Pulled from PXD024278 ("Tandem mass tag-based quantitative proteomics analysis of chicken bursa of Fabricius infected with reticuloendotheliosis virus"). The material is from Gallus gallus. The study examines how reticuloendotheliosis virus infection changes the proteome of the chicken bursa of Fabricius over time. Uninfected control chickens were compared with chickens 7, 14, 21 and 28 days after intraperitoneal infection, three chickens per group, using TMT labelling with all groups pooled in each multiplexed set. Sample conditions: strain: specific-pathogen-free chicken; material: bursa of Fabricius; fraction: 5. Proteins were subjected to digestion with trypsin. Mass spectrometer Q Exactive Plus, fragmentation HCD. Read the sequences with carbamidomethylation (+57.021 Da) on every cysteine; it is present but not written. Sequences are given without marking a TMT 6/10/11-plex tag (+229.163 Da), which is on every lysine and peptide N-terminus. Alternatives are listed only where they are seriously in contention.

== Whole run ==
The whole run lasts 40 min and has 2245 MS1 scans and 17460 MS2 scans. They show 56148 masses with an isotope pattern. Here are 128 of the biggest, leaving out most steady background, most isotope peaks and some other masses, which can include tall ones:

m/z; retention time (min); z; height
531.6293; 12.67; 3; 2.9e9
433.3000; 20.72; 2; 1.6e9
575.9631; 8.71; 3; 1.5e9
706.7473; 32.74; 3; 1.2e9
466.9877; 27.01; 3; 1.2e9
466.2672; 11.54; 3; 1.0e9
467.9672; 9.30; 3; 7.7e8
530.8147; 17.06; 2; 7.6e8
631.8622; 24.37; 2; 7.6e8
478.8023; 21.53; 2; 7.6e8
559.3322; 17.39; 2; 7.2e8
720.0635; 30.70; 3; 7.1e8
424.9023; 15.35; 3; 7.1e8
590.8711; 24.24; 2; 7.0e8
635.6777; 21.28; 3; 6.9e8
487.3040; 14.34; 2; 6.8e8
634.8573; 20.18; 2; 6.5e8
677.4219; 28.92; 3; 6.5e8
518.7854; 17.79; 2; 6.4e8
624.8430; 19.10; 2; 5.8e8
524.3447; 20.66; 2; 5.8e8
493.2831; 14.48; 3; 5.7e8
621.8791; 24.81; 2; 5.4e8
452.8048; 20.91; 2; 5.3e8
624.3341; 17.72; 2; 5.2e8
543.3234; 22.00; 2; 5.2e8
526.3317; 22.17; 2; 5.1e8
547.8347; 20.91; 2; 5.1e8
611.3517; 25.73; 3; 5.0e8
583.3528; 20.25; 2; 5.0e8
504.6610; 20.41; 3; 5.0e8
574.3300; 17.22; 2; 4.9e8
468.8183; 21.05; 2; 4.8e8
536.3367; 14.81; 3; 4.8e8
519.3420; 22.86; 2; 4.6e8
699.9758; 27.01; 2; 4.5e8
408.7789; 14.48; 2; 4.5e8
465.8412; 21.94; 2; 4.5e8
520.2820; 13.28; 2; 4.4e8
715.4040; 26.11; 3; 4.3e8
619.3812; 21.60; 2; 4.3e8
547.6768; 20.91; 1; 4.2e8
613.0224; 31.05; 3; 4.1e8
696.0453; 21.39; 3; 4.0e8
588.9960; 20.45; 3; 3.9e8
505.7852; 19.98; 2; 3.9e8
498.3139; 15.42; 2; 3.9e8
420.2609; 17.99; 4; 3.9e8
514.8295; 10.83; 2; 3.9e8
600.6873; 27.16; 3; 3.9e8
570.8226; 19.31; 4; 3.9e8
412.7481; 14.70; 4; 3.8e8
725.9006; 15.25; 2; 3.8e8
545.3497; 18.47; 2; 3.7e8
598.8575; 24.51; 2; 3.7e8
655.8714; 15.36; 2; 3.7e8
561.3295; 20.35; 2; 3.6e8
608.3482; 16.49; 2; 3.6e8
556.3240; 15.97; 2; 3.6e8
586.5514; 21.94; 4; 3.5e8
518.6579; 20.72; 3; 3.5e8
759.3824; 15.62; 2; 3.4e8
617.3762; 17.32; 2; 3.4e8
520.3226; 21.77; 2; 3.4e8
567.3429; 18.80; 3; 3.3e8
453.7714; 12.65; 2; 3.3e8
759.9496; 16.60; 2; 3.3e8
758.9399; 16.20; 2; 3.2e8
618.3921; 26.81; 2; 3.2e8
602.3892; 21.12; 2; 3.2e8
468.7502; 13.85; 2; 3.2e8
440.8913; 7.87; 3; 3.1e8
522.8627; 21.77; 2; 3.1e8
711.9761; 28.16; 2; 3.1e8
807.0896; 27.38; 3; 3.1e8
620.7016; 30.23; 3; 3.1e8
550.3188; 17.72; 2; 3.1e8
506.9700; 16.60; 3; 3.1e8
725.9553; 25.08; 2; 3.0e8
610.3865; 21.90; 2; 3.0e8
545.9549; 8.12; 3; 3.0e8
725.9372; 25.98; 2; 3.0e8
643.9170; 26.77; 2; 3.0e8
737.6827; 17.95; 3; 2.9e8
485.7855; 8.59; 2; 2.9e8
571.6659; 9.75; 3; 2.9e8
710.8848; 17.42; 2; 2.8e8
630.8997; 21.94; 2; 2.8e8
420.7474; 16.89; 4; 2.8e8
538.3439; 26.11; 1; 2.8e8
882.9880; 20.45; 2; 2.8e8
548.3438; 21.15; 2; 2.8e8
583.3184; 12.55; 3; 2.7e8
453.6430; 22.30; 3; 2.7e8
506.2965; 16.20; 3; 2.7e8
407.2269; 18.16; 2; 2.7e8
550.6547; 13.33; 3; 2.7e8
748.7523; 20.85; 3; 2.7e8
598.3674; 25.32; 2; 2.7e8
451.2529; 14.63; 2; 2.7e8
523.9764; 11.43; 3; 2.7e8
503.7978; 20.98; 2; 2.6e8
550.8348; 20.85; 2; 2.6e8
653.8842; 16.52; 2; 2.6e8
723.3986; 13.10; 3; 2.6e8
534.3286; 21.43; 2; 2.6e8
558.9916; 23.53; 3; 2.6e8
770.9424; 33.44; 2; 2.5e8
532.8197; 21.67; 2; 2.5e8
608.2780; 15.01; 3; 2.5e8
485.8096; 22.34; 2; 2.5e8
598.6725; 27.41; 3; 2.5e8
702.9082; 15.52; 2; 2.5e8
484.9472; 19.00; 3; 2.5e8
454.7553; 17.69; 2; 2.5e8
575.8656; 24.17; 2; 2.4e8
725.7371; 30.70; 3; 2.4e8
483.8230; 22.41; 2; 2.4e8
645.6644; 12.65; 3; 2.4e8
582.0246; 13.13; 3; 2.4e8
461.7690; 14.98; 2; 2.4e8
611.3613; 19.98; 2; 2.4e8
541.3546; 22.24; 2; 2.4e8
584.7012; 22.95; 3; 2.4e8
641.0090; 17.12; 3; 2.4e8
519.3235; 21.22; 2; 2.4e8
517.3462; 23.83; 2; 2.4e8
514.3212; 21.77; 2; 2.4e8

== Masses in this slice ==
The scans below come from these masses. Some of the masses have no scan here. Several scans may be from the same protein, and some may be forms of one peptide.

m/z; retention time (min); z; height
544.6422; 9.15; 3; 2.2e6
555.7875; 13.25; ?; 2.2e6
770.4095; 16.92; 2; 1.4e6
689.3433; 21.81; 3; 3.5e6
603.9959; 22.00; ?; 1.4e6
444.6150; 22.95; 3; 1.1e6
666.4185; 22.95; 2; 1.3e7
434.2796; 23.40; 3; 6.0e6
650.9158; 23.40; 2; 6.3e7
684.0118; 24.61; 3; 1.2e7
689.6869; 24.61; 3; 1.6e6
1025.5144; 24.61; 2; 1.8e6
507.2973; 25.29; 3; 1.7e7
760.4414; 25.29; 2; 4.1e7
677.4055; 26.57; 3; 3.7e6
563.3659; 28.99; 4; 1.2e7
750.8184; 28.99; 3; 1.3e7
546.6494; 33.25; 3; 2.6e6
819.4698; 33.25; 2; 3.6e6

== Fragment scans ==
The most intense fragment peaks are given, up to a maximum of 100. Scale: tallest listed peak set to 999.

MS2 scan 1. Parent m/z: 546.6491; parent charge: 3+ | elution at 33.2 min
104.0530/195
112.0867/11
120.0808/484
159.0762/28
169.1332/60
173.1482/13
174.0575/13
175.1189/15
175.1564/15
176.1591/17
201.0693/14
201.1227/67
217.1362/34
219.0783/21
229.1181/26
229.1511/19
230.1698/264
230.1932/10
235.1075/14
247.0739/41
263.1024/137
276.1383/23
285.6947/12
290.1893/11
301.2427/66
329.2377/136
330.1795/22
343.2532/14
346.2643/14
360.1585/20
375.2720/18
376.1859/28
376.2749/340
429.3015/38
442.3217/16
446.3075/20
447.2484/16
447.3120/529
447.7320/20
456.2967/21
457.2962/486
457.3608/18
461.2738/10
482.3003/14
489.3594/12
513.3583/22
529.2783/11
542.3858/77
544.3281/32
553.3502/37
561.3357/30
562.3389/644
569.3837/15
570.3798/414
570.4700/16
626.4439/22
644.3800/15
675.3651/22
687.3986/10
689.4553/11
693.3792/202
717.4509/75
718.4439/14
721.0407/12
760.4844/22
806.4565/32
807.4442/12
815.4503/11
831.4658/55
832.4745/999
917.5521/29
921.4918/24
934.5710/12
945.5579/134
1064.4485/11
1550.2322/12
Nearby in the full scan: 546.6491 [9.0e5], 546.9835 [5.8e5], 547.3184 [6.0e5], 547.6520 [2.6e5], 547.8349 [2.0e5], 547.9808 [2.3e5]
Ions assigned:
y1	376.2749
y2	447.3120
y3	562.3389
y4	693.3792
y5	806.4565
y6	921.4918
b1	329.2377
b2	457.2962
b3	570.3798
b4	717.4509
b5	832.4745
b6	945.5579
y3-H2O	544.3281
y4-H2O	675.3651
b3-NH3	553.3502
b5-NH3	815.4503
a1	301.2427
a2	429.3015
a3	542.3858
a4	689.4553
internal-DL-CO	201.1227
internal-MD-CO	219.0783
internal-DL	229.1181
internal-FD-CO	235.1075
internal-MD	247.0739
internal-FD	263.1024
internal-DLM	360.1585
internal-IFD	376.1859
immonium M	104.0530
immonium F	120.0808
intact tag	230.1698
Proposed peptide: VQIFDLMDAK
Probability correct: 0.99
Protein: NEK6-subfamily protein kinase (NEK7, A0A8V0Y9D6)

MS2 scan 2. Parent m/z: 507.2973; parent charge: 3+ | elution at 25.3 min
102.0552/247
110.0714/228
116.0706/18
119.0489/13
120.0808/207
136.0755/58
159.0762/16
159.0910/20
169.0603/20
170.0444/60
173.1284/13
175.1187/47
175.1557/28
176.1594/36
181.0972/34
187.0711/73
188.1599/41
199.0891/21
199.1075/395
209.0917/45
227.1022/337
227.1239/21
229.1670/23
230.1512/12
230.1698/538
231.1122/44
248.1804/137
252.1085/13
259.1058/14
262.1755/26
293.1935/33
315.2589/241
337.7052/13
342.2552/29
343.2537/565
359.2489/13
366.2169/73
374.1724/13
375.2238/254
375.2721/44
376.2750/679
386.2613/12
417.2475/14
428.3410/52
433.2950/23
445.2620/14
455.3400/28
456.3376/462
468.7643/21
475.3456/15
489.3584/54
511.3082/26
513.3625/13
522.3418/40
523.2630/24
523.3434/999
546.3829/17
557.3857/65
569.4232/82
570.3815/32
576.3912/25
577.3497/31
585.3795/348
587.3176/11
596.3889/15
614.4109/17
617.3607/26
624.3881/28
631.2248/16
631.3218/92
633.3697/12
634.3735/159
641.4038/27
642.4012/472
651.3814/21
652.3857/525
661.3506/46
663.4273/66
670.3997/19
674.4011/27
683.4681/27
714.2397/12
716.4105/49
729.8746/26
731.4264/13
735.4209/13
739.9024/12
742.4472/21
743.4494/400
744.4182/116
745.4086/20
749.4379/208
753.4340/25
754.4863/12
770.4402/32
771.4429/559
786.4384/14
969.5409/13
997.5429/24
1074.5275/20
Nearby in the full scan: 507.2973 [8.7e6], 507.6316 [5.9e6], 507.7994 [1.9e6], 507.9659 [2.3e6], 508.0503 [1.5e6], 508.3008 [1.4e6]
Ions assigned:
y1	376.2750
y2	523.3434
y2++	262.1755
y3	652.3857
y4	749.4379
y4++	375.2238
b1	343.2537
b2	456.3376
b3	585.3795
b4	642.4012
b5	771.4429
b7	997.5429
y1-NH3	359.2489
y3-H2O	634.3735
y4-H2O	731.4264
y4-H2O++	366.2169
b4-H2O	624.3881
b5-H2O	753.4340
a1	315.2589
a2	428.3410
a3	557.3857
a4	614.4109
a5	743.4494
a7	969.5409
internal-EG-CO	159.0762
internal-EG-H2O	169.0603
internal-EG	187.0711
internal-EP-CO	199.1075
internal-EP-H2O	209.0917
internal-EP	227.1022
internal-PEF	374.1724
immonium E	102.0552
immonium F	120.0808
intact tag	230.1698
Proposed peptide: IIEGEPEFK
Probability correct: 0.99
Protein: Periostin (POSTN, A0A3Q2U321)

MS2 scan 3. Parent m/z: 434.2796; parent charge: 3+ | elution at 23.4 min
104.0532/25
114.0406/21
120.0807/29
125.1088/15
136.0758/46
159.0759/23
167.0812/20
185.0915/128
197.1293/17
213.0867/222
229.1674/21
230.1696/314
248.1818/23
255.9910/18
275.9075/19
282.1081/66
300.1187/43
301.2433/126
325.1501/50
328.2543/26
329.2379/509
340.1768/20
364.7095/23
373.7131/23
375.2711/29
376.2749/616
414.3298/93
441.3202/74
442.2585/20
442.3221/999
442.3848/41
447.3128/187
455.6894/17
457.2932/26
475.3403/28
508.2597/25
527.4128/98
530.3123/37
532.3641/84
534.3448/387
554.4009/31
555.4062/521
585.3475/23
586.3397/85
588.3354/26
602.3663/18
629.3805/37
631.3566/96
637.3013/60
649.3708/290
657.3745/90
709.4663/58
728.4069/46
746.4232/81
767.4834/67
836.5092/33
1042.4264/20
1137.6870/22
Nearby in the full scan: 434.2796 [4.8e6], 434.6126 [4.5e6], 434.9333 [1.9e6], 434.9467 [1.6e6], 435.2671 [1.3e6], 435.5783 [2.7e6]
Ions assigned:
y1	376.2749
y2	447.3128
y3	534.3448
y4	649.3708
y5	746.4232
y5++	373.7131
b1	329.2379
b2	442.3221
b3	555.4062
b5	767.4834
y4-H2O	631.3566
y5-H2O	728.4069
y5-H2O++	364.7095
b6-H2O	836.5092
a1	301.2433
a2	414.3298
a3	527.4128
internal-SA	159.0759
internal-PD-CO	185.0915
internal-PD	213.0867
internal-PDS-H2O	282.1081
internal-PDS	300.1187
intact tag	230.1696
Proposed peptide: VLIPDSAK
Probability correct: 0.99
Protein: Periostin (POSTN, A0A3Q2U321)

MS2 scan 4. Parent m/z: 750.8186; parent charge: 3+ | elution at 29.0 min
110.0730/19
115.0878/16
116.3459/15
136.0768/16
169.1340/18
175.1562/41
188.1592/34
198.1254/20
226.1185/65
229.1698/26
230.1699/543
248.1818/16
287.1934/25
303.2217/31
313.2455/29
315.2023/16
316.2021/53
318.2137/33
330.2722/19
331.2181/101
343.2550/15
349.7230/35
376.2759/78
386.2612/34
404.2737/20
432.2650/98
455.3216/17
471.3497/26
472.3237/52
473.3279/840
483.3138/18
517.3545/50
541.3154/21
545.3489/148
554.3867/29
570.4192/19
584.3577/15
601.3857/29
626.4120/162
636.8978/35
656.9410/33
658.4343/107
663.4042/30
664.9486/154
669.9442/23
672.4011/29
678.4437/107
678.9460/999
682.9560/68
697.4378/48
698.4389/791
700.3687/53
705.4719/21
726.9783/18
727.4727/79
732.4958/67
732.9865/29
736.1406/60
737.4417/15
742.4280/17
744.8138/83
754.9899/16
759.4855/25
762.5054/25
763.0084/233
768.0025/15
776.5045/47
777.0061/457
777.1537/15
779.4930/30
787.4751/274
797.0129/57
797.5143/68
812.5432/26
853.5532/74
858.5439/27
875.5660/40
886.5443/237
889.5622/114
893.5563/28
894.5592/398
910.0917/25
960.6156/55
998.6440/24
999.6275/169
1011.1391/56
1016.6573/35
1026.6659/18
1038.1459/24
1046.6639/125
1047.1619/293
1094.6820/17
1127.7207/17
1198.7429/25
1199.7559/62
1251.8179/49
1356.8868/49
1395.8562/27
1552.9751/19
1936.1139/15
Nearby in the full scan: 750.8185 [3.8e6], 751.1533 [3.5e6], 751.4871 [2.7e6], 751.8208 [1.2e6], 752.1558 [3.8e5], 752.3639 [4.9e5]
Ions assigned:
y1	376.2759
y2	473.3279
y3	601.3857
y4	698.4389
y4++	349.7230
y5	797.5143
y6	894.5592
y7	1251.8179
y7++	626.4120
y8++	682.9560
y9++	732.4958
y10++	797.0129
y11++	853.5532
y12++	910.0917
y13++	960.6156
b1	331.2181
b2	432.2650
b3	545.3489
b4	658.4343
b5	787.4751
b6	886.5443
b7	999.6275
b8	1356.8868
b8++	678.9460
b9++	727.4727
b10++	777.0061
b12++	889.5622
y3-NH3	584.3577
b8-H2O++	669.9442
b10-H2O++	768.0025
a1	303.2217
a2	404.2737
a3	517.3545
a5	759.4855
a6	858.5439
precursor-H2O+++	744.8138
internal-PQ-CO	198.1254
internal-PQ	226.1185
internal-IK	471.3497
internal-KPV	554.3867
internal-VIK	570.4192
intact tag	230.1699
Proposed peptide: TTILEVIKPVPQPK
Probability correct: 0.99
Protein: V-set and immunoglobulin domain containing 10 like (VSIG10L, A0A8V0YY45)

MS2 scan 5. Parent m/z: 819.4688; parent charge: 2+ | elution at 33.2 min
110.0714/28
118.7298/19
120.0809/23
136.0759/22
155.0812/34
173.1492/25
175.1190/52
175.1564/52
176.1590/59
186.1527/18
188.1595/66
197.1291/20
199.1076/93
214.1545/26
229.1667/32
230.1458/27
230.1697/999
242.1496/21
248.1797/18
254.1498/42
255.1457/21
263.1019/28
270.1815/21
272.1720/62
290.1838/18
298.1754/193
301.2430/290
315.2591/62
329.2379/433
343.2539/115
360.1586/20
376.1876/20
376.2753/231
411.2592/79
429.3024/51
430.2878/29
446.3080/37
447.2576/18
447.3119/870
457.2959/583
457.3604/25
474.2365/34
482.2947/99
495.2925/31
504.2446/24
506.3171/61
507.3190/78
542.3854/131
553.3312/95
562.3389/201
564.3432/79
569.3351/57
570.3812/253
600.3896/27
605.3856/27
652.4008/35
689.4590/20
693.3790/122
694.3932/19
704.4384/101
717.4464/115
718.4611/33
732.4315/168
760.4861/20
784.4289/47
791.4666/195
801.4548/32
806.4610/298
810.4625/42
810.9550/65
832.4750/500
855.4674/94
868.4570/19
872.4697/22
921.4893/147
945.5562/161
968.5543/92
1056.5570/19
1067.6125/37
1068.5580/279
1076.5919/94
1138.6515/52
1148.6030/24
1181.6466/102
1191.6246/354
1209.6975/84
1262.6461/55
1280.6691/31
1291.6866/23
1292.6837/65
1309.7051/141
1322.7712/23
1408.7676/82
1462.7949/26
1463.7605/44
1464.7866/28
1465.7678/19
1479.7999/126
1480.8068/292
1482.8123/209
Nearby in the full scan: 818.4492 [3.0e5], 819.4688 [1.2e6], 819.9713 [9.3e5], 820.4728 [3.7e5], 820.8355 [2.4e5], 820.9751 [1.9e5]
Same neutral mass as scan 1, at another charge and at about the same time. Recurring here: that scan's b5, b6, y1, y2, y3, y4, y5 and y6.
Ions assigned:
y1	376.2753
y2	447.3119
y3	562.3389
y4	693.3790
y5	806.4610
y6	921.4893
y7	1068.5580
y8	1181.6466
y9	1309.7051
b1	329.2379
b2	457.2959
b3	570.3812
b4	717.4464
b5	832.4750
b6	945.5562
b7	1076.5919
b8	1191.6246
y2-NH3	430.2878
y9-H2O	1291.6866
y9-NH3	1292.6837
a1	301.2430
a2	429.3024
a3	542.3854
precursor-H2O++	810.4625
precursor-NH3++	810.9550
internal-QI-CO	214.1545
internal-QI	242.1496
internal-FD	263.1019
internal-DLM	360.1586
internal-IFD	376.1876
internal-QIFD	504.2446
immonium F	120.0809
intact tag	230.1697
Proposed peptide: VQIFDLMDAK
Probability correct: 0.99
Protein: NEK6-subfamily protein kinase (NEK7, A0A8V0Y9D6)

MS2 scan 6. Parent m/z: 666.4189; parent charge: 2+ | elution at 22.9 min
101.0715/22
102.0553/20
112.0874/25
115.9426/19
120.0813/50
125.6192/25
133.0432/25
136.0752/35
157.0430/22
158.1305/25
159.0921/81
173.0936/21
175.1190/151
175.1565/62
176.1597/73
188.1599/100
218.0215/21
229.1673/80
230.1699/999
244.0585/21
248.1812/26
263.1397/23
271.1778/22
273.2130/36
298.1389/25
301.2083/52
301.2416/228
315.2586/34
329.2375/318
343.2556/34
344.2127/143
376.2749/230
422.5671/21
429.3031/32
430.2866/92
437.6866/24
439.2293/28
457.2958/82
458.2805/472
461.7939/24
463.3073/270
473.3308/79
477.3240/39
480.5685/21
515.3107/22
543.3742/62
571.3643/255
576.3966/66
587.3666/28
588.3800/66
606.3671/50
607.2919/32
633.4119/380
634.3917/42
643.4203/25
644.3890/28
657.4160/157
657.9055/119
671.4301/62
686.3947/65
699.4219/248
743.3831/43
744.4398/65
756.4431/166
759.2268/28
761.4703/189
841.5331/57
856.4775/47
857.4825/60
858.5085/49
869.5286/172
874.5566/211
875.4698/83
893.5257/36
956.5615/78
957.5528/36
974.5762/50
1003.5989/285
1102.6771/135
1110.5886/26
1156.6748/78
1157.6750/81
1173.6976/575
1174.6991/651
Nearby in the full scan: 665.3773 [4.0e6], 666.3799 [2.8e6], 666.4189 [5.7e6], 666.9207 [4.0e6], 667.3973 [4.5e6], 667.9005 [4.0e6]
Ions assigned:
y1	376.2749
y2	463.3073
y3	576.3966
y4	633.4119
y5	761.4703
y6	874.5566
y7	1003.5989
b1	329.2375
b2	458.2805
b3	571.3643
b4	699.4219
b5	756.4431
b6	869.5286
b7	956.5615
y5-NH3	744.4398
a1	301.2416
a2	430.2866
a3	543.3742
a4	671.4301
a6	841.5331
precursor-H2O++	657.4160
precursor-NH3++	657.9055
immonium Q	101.0715
immonium E	102.0553
intact tag	230.1699
Proposed peptide: VELQGLSK
Probability correct: 0.99
Protein: Sushi domain-containing protein (A0A8V1ACY5)

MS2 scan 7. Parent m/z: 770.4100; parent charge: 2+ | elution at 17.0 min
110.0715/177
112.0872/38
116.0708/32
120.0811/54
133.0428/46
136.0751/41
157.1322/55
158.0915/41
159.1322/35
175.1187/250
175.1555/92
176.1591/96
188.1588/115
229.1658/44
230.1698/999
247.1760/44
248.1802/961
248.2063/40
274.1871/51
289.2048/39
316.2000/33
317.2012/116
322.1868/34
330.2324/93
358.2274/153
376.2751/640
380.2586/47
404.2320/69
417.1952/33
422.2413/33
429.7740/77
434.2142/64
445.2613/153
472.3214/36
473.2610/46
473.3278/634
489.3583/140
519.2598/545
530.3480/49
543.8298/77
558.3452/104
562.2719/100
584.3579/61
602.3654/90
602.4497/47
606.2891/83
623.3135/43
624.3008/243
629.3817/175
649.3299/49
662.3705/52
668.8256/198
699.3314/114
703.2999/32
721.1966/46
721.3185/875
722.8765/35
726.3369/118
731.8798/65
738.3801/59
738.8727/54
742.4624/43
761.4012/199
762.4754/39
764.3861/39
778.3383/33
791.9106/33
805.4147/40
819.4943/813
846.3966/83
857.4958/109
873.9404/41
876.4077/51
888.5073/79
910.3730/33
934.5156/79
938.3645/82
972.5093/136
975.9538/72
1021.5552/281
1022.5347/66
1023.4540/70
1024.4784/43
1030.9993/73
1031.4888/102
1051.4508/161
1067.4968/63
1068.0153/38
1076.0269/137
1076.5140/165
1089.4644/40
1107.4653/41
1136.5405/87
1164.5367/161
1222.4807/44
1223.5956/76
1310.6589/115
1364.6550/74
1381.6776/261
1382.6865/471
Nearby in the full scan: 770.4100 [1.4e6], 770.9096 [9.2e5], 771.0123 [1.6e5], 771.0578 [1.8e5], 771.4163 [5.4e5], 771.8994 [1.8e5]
Ions assigned:
y1	376.2751
y2	489.3583
y3	602.4497
y4	762.4754
y5	819.4943
y6	934.5156
y7	1021.5552
y9	1223.5956
b1	317.2012
b2	404.2320
b3	519.2598
b4	606.2891
b5	721.3185
b6	778.3383
b7	938.3645
b8	1051.4508
b9	1164.5367
b5-H2O	703.2999
a1	289.2048
a7	910.3730
a8	1023.4540
a9	1136.5405
precursor-H2O++	761.4012
immonium C(cam)	133.0428
intact tag	230.1698
Proposed peptide: SSDSN(+0.98)GCLIK
Probability correct: 0.99
Protein: V-set and immunoglobulin domain containing 10 like (VSIG10L, A0A8V0YY45)

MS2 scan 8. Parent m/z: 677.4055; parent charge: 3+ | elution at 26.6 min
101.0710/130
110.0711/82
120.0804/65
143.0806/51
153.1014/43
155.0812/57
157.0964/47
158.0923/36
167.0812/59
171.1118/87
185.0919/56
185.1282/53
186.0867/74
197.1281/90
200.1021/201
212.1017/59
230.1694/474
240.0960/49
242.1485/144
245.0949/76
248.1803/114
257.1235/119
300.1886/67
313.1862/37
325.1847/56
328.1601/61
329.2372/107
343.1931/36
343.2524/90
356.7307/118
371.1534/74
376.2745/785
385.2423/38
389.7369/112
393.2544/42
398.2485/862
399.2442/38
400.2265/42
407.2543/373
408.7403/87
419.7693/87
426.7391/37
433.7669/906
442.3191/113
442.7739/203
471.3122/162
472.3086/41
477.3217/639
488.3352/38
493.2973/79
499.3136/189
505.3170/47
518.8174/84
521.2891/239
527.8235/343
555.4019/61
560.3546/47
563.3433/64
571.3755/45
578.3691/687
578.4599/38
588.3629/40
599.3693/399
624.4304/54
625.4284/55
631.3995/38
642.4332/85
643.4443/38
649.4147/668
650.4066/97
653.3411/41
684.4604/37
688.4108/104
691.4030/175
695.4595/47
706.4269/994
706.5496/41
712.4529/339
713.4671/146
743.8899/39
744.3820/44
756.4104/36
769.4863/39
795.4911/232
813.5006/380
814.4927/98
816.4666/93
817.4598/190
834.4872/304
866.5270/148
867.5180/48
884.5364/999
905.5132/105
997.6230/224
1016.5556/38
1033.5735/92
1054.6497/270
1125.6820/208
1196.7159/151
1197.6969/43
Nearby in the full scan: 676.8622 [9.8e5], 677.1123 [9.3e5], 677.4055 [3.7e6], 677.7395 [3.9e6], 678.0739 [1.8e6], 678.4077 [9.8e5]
Ions assigned:
y1	376.2745
y2	477.3217
y3	578.3691
y5	706.4269
y6	834.4872
y7	905.5132
y9	1033.5735
b1	343.2524
b2	471.3122
b3	599.3693
b4	712.4529
b5	813.5006
b6	884.5364
b7	997.6230
b8	1054.6497
b9	1125.6820
b10	1196.7159
y3-H2O	560.3546
y4-H2O	631.3995
y5-H2O	688.4108
y6-H2O	816.4666
y6-NH3	817.4598
y6-H2O++	408.7403
y9-NH3	1016.5556
b5-H2O	795.4911
b6-H2O	866.5270
b6-NH3	867.5180
a3	571.3755
a4	684.4604
internal-AA	143.0806
internal-QG-CO	158.0923
internal-LG	171.1118
internal-AL	185.1282
internal-QG	186.0867
internal-AQ	200.1021
internal-QL	242.1485
internal-QQ	257.1235
internal-ALGA	313.1862
internal-GAAQ	328.1601
immonium Q	101.0710
intact tag	230.1694
Proposed peptide: IQQLTALGAAQGATTK
Probability correct: 0.99
Protein: Prefoldin subunit 5 (PFDN5, A0A1D5NXK7)

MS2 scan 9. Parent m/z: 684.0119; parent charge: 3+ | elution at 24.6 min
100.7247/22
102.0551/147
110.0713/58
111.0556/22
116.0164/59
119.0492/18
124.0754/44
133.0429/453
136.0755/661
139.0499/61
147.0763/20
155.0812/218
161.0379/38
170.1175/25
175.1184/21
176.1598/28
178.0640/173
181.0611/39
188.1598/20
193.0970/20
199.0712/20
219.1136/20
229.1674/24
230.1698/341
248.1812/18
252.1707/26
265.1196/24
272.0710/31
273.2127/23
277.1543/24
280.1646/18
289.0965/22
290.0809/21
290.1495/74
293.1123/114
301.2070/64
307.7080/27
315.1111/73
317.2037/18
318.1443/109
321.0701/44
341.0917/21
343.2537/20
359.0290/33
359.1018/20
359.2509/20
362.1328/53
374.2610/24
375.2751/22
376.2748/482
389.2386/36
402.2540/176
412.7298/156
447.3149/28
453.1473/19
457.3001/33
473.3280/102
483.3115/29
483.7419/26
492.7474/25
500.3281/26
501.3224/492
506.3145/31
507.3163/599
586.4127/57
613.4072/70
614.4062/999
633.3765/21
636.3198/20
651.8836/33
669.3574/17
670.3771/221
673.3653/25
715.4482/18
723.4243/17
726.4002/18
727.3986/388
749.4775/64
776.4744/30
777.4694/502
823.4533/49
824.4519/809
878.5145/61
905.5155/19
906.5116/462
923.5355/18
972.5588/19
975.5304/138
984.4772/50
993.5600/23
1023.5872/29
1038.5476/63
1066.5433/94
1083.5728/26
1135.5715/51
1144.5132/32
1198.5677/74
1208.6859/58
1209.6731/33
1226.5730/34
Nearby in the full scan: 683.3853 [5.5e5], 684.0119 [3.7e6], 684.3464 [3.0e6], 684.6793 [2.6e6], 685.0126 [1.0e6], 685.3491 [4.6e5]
Ions assigned:
y1	376.2748
y2	507.3163
y3	670.3771
y4	727.3986
y5	824.4519
y5++	412.7298
y6	984.4772
y6++	492.7474
y7	1144.5132
b1	301.2070
b2	402.2540
b3	501.3224
b4	614.4062
b5	777.4694
b6	906.5116
b7	1066.5433
b8	1226.5730
y1-NH3	359.2509
b3-H2O	483.3115
a1	273.2127
a2	374.2610
a3	473.3280
a4	586.4127
a5	749.4775
a6	878.5145
a7	1038.5476
internal-PG	155.0812
internal-YE-CO	265.1196
internal-EC-H2O	272.0710
internal-LY	277.1543
internal-EC	290.0809
internal-YE	293.1123
internal-CPG	315.1111
internal-PGY	318.1443
internal-CC	321.0701
immonium E	102.0551
immonium C(cam)	133.0429
immonium Y	136.0755
intact tag	230.1698
Proposed peptide: ATVLYECCPGYMK
Probability correct: 0.99
Protein: Periostin (POSTN, A0A3Q2U321)

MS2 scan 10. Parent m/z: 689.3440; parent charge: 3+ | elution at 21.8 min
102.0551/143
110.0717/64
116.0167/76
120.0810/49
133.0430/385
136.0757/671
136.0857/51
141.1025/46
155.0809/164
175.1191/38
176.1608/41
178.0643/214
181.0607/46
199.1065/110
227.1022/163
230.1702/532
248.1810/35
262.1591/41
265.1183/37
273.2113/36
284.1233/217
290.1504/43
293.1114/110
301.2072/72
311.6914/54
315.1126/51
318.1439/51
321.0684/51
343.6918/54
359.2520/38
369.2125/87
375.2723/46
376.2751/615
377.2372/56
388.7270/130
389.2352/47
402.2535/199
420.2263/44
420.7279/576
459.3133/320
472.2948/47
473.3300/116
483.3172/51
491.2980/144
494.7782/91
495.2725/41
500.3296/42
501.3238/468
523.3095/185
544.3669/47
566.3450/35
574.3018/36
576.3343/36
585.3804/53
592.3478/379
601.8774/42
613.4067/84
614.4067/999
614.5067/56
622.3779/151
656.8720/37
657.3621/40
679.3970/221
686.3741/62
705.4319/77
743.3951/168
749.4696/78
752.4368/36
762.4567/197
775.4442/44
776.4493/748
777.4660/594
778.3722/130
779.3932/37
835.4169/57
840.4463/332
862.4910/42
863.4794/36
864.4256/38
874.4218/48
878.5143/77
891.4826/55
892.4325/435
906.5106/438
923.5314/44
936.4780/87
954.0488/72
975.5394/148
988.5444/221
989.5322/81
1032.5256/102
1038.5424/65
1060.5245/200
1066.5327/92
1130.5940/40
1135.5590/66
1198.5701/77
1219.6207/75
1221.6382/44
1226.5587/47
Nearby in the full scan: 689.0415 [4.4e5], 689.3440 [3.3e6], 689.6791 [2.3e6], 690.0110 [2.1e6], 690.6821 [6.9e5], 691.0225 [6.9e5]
Relative to scan 9, this peptide measures about 16.00 Da heavier. The peaks in common include scan 9's b1, b2, b3, b4, b5, b6, b7 and y1. Moved by the same mass, divided by the ion's charge: that scan's y2 to 523.3095, y3 to 686.3741, y4 to 743.3951, y5 to 840.4463, y5++ to 420.7279.
Ions assigned:
y1	376.2751
y2	523.3095
y2++	262.1591
y3	686.3741
y3++	343.6918
y4	743.3951
y5	840.4463
y5++	420.7279
b1	301.2072
b2	402.2535
b3	501.3238
b4	614.4067
b5	777.4660
b6	906.5106
b7	1066.5327
y1-NH3	359.2520
y2-CH4SO	459.3133
y3-CH4SO	622.3779
y3-CH4SO++	311.6914
y4-CH4SO	679.3970
y5-CH4SO	776.4493
y5-CH4SO++	388.7270
y6-CH4SO	936.4780
b3-H2O	483.3172
a1	273.2113
a3	473.3300
a5	749.4696
a6	878.5143
a7	1038.5424
internal-PG	155.0809
internal-YE-CO	265.1183
internal-YE	293.1114
internal-CPG	315.1126
internal-PGY	318.1439
internal-CC	321.0684
immonium E	102.0551
immonium C(cam)	133.0430
immonium Y	136.0757
intact tag	230.1702
Proposed peptide: ATVLYECCPGYM(+15.99)K
Probability correct: 0.99
Protein: Periostin (POSTN, A0A3Q2U321)

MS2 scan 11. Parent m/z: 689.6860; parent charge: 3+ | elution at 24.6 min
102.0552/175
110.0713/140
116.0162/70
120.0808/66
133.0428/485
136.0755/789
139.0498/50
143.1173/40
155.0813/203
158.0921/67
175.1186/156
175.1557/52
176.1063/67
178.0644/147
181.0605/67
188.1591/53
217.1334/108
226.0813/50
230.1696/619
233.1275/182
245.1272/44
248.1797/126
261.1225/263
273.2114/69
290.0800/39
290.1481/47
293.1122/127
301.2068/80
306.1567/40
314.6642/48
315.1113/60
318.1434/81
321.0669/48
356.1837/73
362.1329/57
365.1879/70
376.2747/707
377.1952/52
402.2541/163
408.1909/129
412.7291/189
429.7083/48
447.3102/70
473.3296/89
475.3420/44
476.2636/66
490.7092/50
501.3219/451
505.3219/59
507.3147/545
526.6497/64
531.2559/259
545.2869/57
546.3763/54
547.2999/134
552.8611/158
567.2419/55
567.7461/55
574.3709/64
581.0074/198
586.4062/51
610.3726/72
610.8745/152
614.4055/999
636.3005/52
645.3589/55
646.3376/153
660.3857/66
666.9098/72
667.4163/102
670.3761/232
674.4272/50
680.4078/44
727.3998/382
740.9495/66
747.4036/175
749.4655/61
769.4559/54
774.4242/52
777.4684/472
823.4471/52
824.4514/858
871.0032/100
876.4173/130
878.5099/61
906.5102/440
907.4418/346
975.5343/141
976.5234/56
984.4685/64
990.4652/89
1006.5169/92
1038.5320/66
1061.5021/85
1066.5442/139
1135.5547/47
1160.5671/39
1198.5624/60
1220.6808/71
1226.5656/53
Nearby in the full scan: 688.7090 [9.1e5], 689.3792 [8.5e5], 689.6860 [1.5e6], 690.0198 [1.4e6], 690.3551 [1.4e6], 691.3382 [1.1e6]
Ions assigned:
y1	376.2747
y2	507.3147
y3	670.3761
y4	727.3998
b1	301.2068
b2	402.2541
b3	501.3219
b4	614.4055
b5	777.4684
b6	906.5102
b7	1066.5442
b8	1226.5656
a1	273.2114
a3	473.3296
a6	878.5099
immonium E	102.0552
immonium C(cam)	133.0428
immonium Y	136.0755
intact tag	230.1696
Proposed peptide: ATVLYECCP(+15.99)GYMK isolated at M+1
Probability correct: 0.90
Protein: Periostin (POSTN, A0A3Q2U321)

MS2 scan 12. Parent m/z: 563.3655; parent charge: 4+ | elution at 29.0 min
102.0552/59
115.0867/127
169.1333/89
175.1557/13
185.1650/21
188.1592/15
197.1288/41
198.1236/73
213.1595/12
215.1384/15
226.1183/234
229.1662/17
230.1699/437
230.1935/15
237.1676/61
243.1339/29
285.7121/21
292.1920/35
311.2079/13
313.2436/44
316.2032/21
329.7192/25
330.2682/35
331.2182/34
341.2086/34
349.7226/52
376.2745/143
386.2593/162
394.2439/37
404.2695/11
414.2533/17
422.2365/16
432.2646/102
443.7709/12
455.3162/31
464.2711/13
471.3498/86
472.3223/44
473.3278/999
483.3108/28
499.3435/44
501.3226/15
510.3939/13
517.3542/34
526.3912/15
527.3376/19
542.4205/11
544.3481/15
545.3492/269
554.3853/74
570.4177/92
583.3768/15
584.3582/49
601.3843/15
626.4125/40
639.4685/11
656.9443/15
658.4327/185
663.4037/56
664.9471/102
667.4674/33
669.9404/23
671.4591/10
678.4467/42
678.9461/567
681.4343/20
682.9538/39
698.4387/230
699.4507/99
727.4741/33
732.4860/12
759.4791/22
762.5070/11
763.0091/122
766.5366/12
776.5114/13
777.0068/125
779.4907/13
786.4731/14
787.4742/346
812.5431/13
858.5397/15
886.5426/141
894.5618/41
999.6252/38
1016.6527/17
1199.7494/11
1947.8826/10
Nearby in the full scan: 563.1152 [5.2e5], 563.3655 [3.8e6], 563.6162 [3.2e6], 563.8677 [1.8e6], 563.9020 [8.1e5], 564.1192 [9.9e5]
The same neutral mass as scan 4, at another charge and at about the same time. Shared peaks include scan 4's y2, y3, y4, y4++, y6, y7++, y8++ and y9++.
Ions assigned:
y1	376.2745
y2	473.3278
y2++	237.1676
y3	601.3843
y4	698.4387
y4++	349.7226
y6	894.5618
y7++	626.4125
y8++	682.9538
y9++	732.4860
b1	331.2182
b2	432.2646
b3	545.3492
b4	658.4327
b5	787.4742
b6	886.5426
b7	999.6252
b8++	678.9461
b9++	727.4741
b10++	777.0068
y2-H2O	455.3162
y3-H2O	583.3768
y3-NH3	584.3582
y4-NH3++	341.2086
b2-H2O	414.2533
b3-H2O	527.3376
b8-H2O++	669.9404
a2	404.2695
a3	517.3542
a5	759.4791
internal-PV-CO	169.1333
internal-VI-CO	185.1650
internal-PV	197.1288
internal-PQ-CO	198.1236
internal-VI	213.1595
internal-TI	215.1384
internal-PQ	226.1183
internal-LE	243.1339
internal-PVPQ	422.2365
internal-IK	471.3498
internal-KPV	554.3853
internal-VIK	570.4177
internal-VIKP	667.4674
immonium E	102.0552
intact tag	230.1699
Proposed peptide: TTILEVIKPVPQPK
Probability correct: 0.99
Protein: V-set and immunoglobulin domain containing 10 like (VSIG10L, A0A8V0YY45)

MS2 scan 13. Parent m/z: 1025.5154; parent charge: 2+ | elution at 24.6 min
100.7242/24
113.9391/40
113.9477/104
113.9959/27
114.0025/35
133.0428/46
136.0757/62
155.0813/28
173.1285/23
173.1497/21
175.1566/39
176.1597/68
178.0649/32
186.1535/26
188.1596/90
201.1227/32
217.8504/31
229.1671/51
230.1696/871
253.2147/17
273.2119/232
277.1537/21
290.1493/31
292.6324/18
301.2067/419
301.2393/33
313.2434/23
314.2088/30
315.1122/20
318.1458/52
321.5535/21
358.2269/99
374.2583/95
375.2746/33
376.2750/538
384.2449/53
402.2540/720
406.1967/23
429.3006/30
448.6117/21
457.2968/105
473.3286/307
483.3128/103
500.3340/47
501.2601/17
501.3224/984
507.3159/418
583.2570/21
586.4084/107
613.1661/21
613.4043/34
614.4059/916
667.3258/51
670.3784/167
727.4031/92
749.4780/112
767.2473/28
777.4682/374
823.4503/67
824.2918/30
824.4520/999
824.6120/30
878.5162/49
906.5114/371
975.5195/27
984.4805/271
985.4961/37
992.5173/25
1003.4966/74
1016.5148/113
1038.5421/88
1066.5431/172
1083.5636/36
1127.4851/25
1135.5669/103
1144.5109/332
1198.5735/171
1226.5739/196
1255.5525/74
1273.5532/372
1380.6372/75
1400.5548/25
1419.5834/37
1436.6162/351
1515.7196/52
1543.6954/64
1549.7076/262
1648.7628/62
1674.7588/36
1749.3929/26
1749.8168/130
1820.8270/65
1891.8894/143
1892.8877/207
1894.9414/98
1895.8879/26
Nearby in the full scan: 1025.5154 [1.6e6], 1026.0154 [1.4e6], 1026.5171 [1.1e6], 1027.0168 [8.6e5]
Same neutral mass as scan 9, at another charge and at about the same time. The peaks in common include scan 9's b8, y1, y2, y3, y4, y5, y6 and y7.
Ions assigned:
y1	376.2750
y2	507.3159
y3	670.3784
y4	727.4031
y5	824.4520
y6	984.4805
y7	1144.5109
y8	1273.5532
y9	1436.6162
y10	1549.7076
y11	1648.7628
y12	1749.8168
b1	301.2067
b2	402.2540
b3	501.3224
b4	614.4059
b5	777.4682
b6	906.5114
b7	1066.5431
b8	1226.5739
b10	1380.6372
b11	1543.6954
b12	1674.7588
y7-NH3	1127.4851
y8-H2O	1255.5525
y9-NH3	1419.5834
b2-H2O	384.2449
b3-H2O	483.3128
a1	273.2119
a2	374.2583
a3	473.3286
a4	586.4084
a5	749.4780
a6	878.5162
a7	1038.5421
a8	1198.5735
a11	1515.7196
precursor-H2O++	1016.5148
internal-PG	155.0813
internal-TV-CO	173.1285
internal-TV	201.1227
internal-LY	277.1537
internal-TVL	314.2088
internal-CPG	315.1122
internal-PGY	318.1458
internal-LYE	406.1967
immonium C(cam)	133.0428
immonium Y	136.0757
intact tag	230.1696
Proposed peptide: ATVLYECCPGYMK
Probability correct: 0.99
Protein: Periostin (POSTN, A0A3Q2U321)

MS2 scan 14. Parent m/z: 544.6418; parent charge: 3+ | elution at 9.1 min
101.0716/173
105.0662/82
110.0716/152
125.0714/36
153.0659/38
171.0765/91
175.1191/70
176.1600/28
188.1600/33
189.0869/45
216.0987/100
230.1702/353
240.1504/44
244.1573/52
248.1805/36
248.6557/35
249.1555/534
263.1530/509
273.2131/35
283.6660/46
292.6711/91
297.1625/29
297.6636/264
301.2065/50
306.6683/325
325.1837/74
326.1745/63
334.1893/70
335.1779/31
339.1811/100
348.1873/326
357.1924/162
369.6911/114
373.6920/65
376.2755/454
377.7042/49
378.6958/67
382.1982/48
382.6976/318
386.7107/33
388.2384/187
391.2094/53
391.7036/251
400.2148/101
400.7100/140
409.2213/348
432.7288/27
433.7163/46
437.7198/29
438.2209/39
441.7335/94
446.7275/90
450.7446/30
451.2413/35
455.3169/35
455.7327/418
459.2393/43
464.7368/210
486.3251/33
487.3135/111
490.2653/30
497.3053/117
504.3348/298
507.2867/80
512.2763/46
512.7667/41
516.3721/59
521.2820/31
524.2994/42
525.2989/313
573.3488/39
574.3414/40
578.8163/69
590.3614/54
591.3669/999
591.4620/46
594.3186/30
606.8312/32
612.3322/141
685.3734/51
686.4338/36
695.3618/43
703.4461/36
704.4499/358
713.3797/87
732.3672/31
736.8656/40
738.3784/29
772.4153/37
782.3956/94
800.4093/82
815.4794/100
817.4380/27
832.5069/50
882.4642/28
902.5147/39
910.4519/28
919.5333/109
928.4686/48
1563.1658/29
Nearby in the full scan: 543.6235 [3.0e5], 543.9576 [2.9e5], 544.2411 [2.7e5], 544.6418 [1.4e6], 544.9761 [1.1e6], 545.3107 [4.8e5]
Ions assigned:
y1	376.2755
y2	504.3348
y3	591.3669
y4	704.4499
y5	832.5069
y6	919.5333
b1	301.2065
b2	388.2384
b3	525.2989
b3++	263.1530
b4	612.3322
b4++	306.6683
b5	713.3797
b5++	357.1924
b6	800.4093
b6++	400.7100
b7	928.4686
b7++	464.7368
b8++	521.2820
y2-H2O	486.3251
y2-NH3	487.3135
y2-NH3++	244.1573
y3-H2O	573.3488
y3-NH3	574.3414
y4-H2O	686.4338
y5-NH3	815.4794
y6-NH3	902.5147
b3-H2O	507.2867
b4-H2O	594.3186
b4-H2O++	297.6636
b5-H2O	695.3618
b5-H2O++	348.1873
b6-H2O	782.3956
b6-H2O++	391.7036
b7-H2O	910.4519
b7-H2O++	455.7327
b8-H2O++	512.2763
b8-NH3++	512.7667
a1	273.2131
a3	497.3053
a6	772.4153
internal-ST-H2O	171.0765
internal-ST	189.0869
internal-SQ	216.0987
immonium Q	101.0716
immonium H	110.0716
intact tag	230.1702
Proposed peptide: ASHSTSQLSQK
Probability correct: 0.99
Protein: WD repeat-containing protein 37 (WDR37, E1C008)

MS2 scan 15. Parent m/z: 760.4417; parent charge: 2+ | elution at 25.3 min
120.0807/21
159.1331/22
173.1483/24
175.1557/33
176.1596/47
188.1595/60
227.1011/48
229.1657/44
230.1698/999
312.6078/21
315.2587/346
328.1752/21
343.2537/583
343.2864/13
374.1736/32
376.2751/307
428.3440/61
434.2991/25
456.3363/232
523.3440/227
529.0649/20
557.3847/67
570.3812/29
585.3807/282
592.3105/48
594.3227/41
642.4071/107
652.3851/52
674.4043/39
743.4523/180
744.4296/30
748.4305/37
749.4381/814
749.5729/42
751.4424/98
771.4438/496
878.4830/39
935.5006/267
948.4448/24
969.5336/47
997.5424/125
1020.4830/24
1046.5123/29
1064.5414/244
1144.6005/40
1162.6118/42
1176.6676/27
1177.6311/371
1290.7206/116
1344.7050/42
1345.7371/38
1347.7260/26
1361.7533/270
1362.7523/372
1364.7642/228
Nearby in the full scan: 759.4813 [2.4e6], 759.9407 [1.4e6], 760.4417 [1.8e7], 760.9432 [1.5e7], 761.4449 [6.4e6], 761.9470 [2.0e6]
The same neutral mass as scan 2, in a different charge state and at about the same time. Recurring here: that scan's b3, b4, b5, b7, y1, y2, y3 and y4.
Ions assigned:
y1	376.2751
y2	523.3440
y3	652.3851
y4	749.4381
y5	878.4830
y6	935.5006
y7	1064.5414
y8	1177.6311
b1	343.2537
b2	456.3363
b3	585.3807
b4	642.4071
b5	771.4438
b7	997.5424
b8	1144.6005
a1	315.2587
a2	428.3440
a3	557.3847
a5	743.4523
precursor-H2O++	751.4424
internal-EP	227.1011
internal-PEF	374.1736
immonium F	120.0807
intact tag	230.1698
Proposed peptide: IIEGEPEFK
Probability correct: 0.99
Protein: Periostin (POSTN, A0A3Q2U321)

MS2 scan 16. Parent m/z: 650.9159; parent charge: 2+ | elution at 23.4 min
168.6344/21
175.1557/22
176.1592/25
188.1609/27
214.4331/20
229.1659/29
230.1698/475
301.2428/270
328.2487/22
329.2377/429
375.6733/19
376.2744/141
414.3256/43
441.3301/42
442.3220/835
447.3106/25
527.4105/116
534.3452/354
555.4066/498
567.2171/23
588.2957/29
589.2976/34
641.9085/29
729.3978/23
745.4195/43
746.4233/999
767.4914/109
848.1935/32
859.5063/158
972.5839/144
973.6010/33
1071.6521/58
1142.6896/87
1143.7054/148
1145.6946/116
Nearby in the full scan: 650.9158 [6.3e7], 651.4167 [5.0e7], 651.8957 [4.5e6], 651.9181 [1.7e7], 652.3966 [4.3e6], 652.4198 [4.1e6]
Same neutral mass as scan 3, at another charge and at about the same time. Shared peaks include that scan's b1, b2, b3, b5, y1, y2, y3 and y5.
Ions assigned:
y1	376.2744
y2	447.3106
y3	534.3452
y5	746.4233
y6	859.5063
y7	972.5839
b1	329.2377
b2	442.3220
b3	555.4066
b5	767.4914
y5-NH3	729.3978
a1	301.2428
a2	414.3256
a3	527.4105
precursor-H2O++	641.9085
intact tag	230.1698
Proposed peptide: VLIPDSAK
Probability correct: 0.99
Protein: Periostin (POSTN, A0A3Q2U321)

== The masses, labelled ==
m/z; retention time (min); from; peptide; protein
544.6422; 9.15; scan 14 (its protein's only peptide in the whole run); ASHSTSQLSQK; WDR37 (rests on one peptide)
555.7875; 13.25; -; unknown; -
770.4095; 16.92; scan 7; SSDSN(+0.98)GCLIK; VSIG10L
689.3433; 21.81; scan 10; ATVLYECCPGYM(+15.99)K; POSTN
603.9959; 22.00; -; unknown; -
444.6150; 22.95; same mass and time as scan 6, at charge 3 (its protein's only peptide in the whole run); VELQGLSK; Sushi domain-containing protein (A0A8V1ACY5) (rests on one peptide)
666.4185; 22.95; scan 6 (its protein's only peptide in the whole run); VELQGLSK; Sushi domain-containing protein (A0A8V1ACY5) (rests on one peptide)
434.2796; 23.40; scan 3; VLIPDSAK; POSTN
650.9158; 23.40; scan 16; VLIPDSAK; POSTN
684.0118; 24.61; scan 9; ATVLYECCPGYMK; POSTN
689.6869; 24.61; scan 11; ATVLYECCP(+15.99)GYMK isolated at M+1; POSTN
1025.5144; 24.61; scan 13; ATVLYECCPGYMK; POSTN
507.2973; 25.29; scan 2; IIEGEPEFK; POSTN
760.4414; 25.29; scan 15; IIEGEPEFK; POSTN
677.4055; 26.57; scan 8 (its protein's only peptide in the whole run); IQQLTALGAAQGATTK; PFDN5 (rests on one peptide)
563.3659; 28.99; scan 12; TTILEVIKPVPQPK; VSIG10L
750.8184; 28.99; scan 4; TTILEVIKPVPQPK; VSIG10L
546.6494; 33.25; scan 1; VQIFDLMDAK; NEK7
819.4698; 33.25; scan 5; VQIFDLMDAK; NEK7

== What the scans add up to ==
- Scans 2, 3, 9, 10, 11, 13, 15 and 16: 3 peptides of Periostin (POSTN, A0A3Q2U321). These scans cover residues 74-86, 365-372 and 696-704 of its 857 residues.
- Scans 4, 7 and 12: 2 peptides of V-set and immunoglobulin domain containing 10 like (VSIG10L, A0A8V0YY45). These scans cover residues 115-128 and 132-141 of its 424 residues.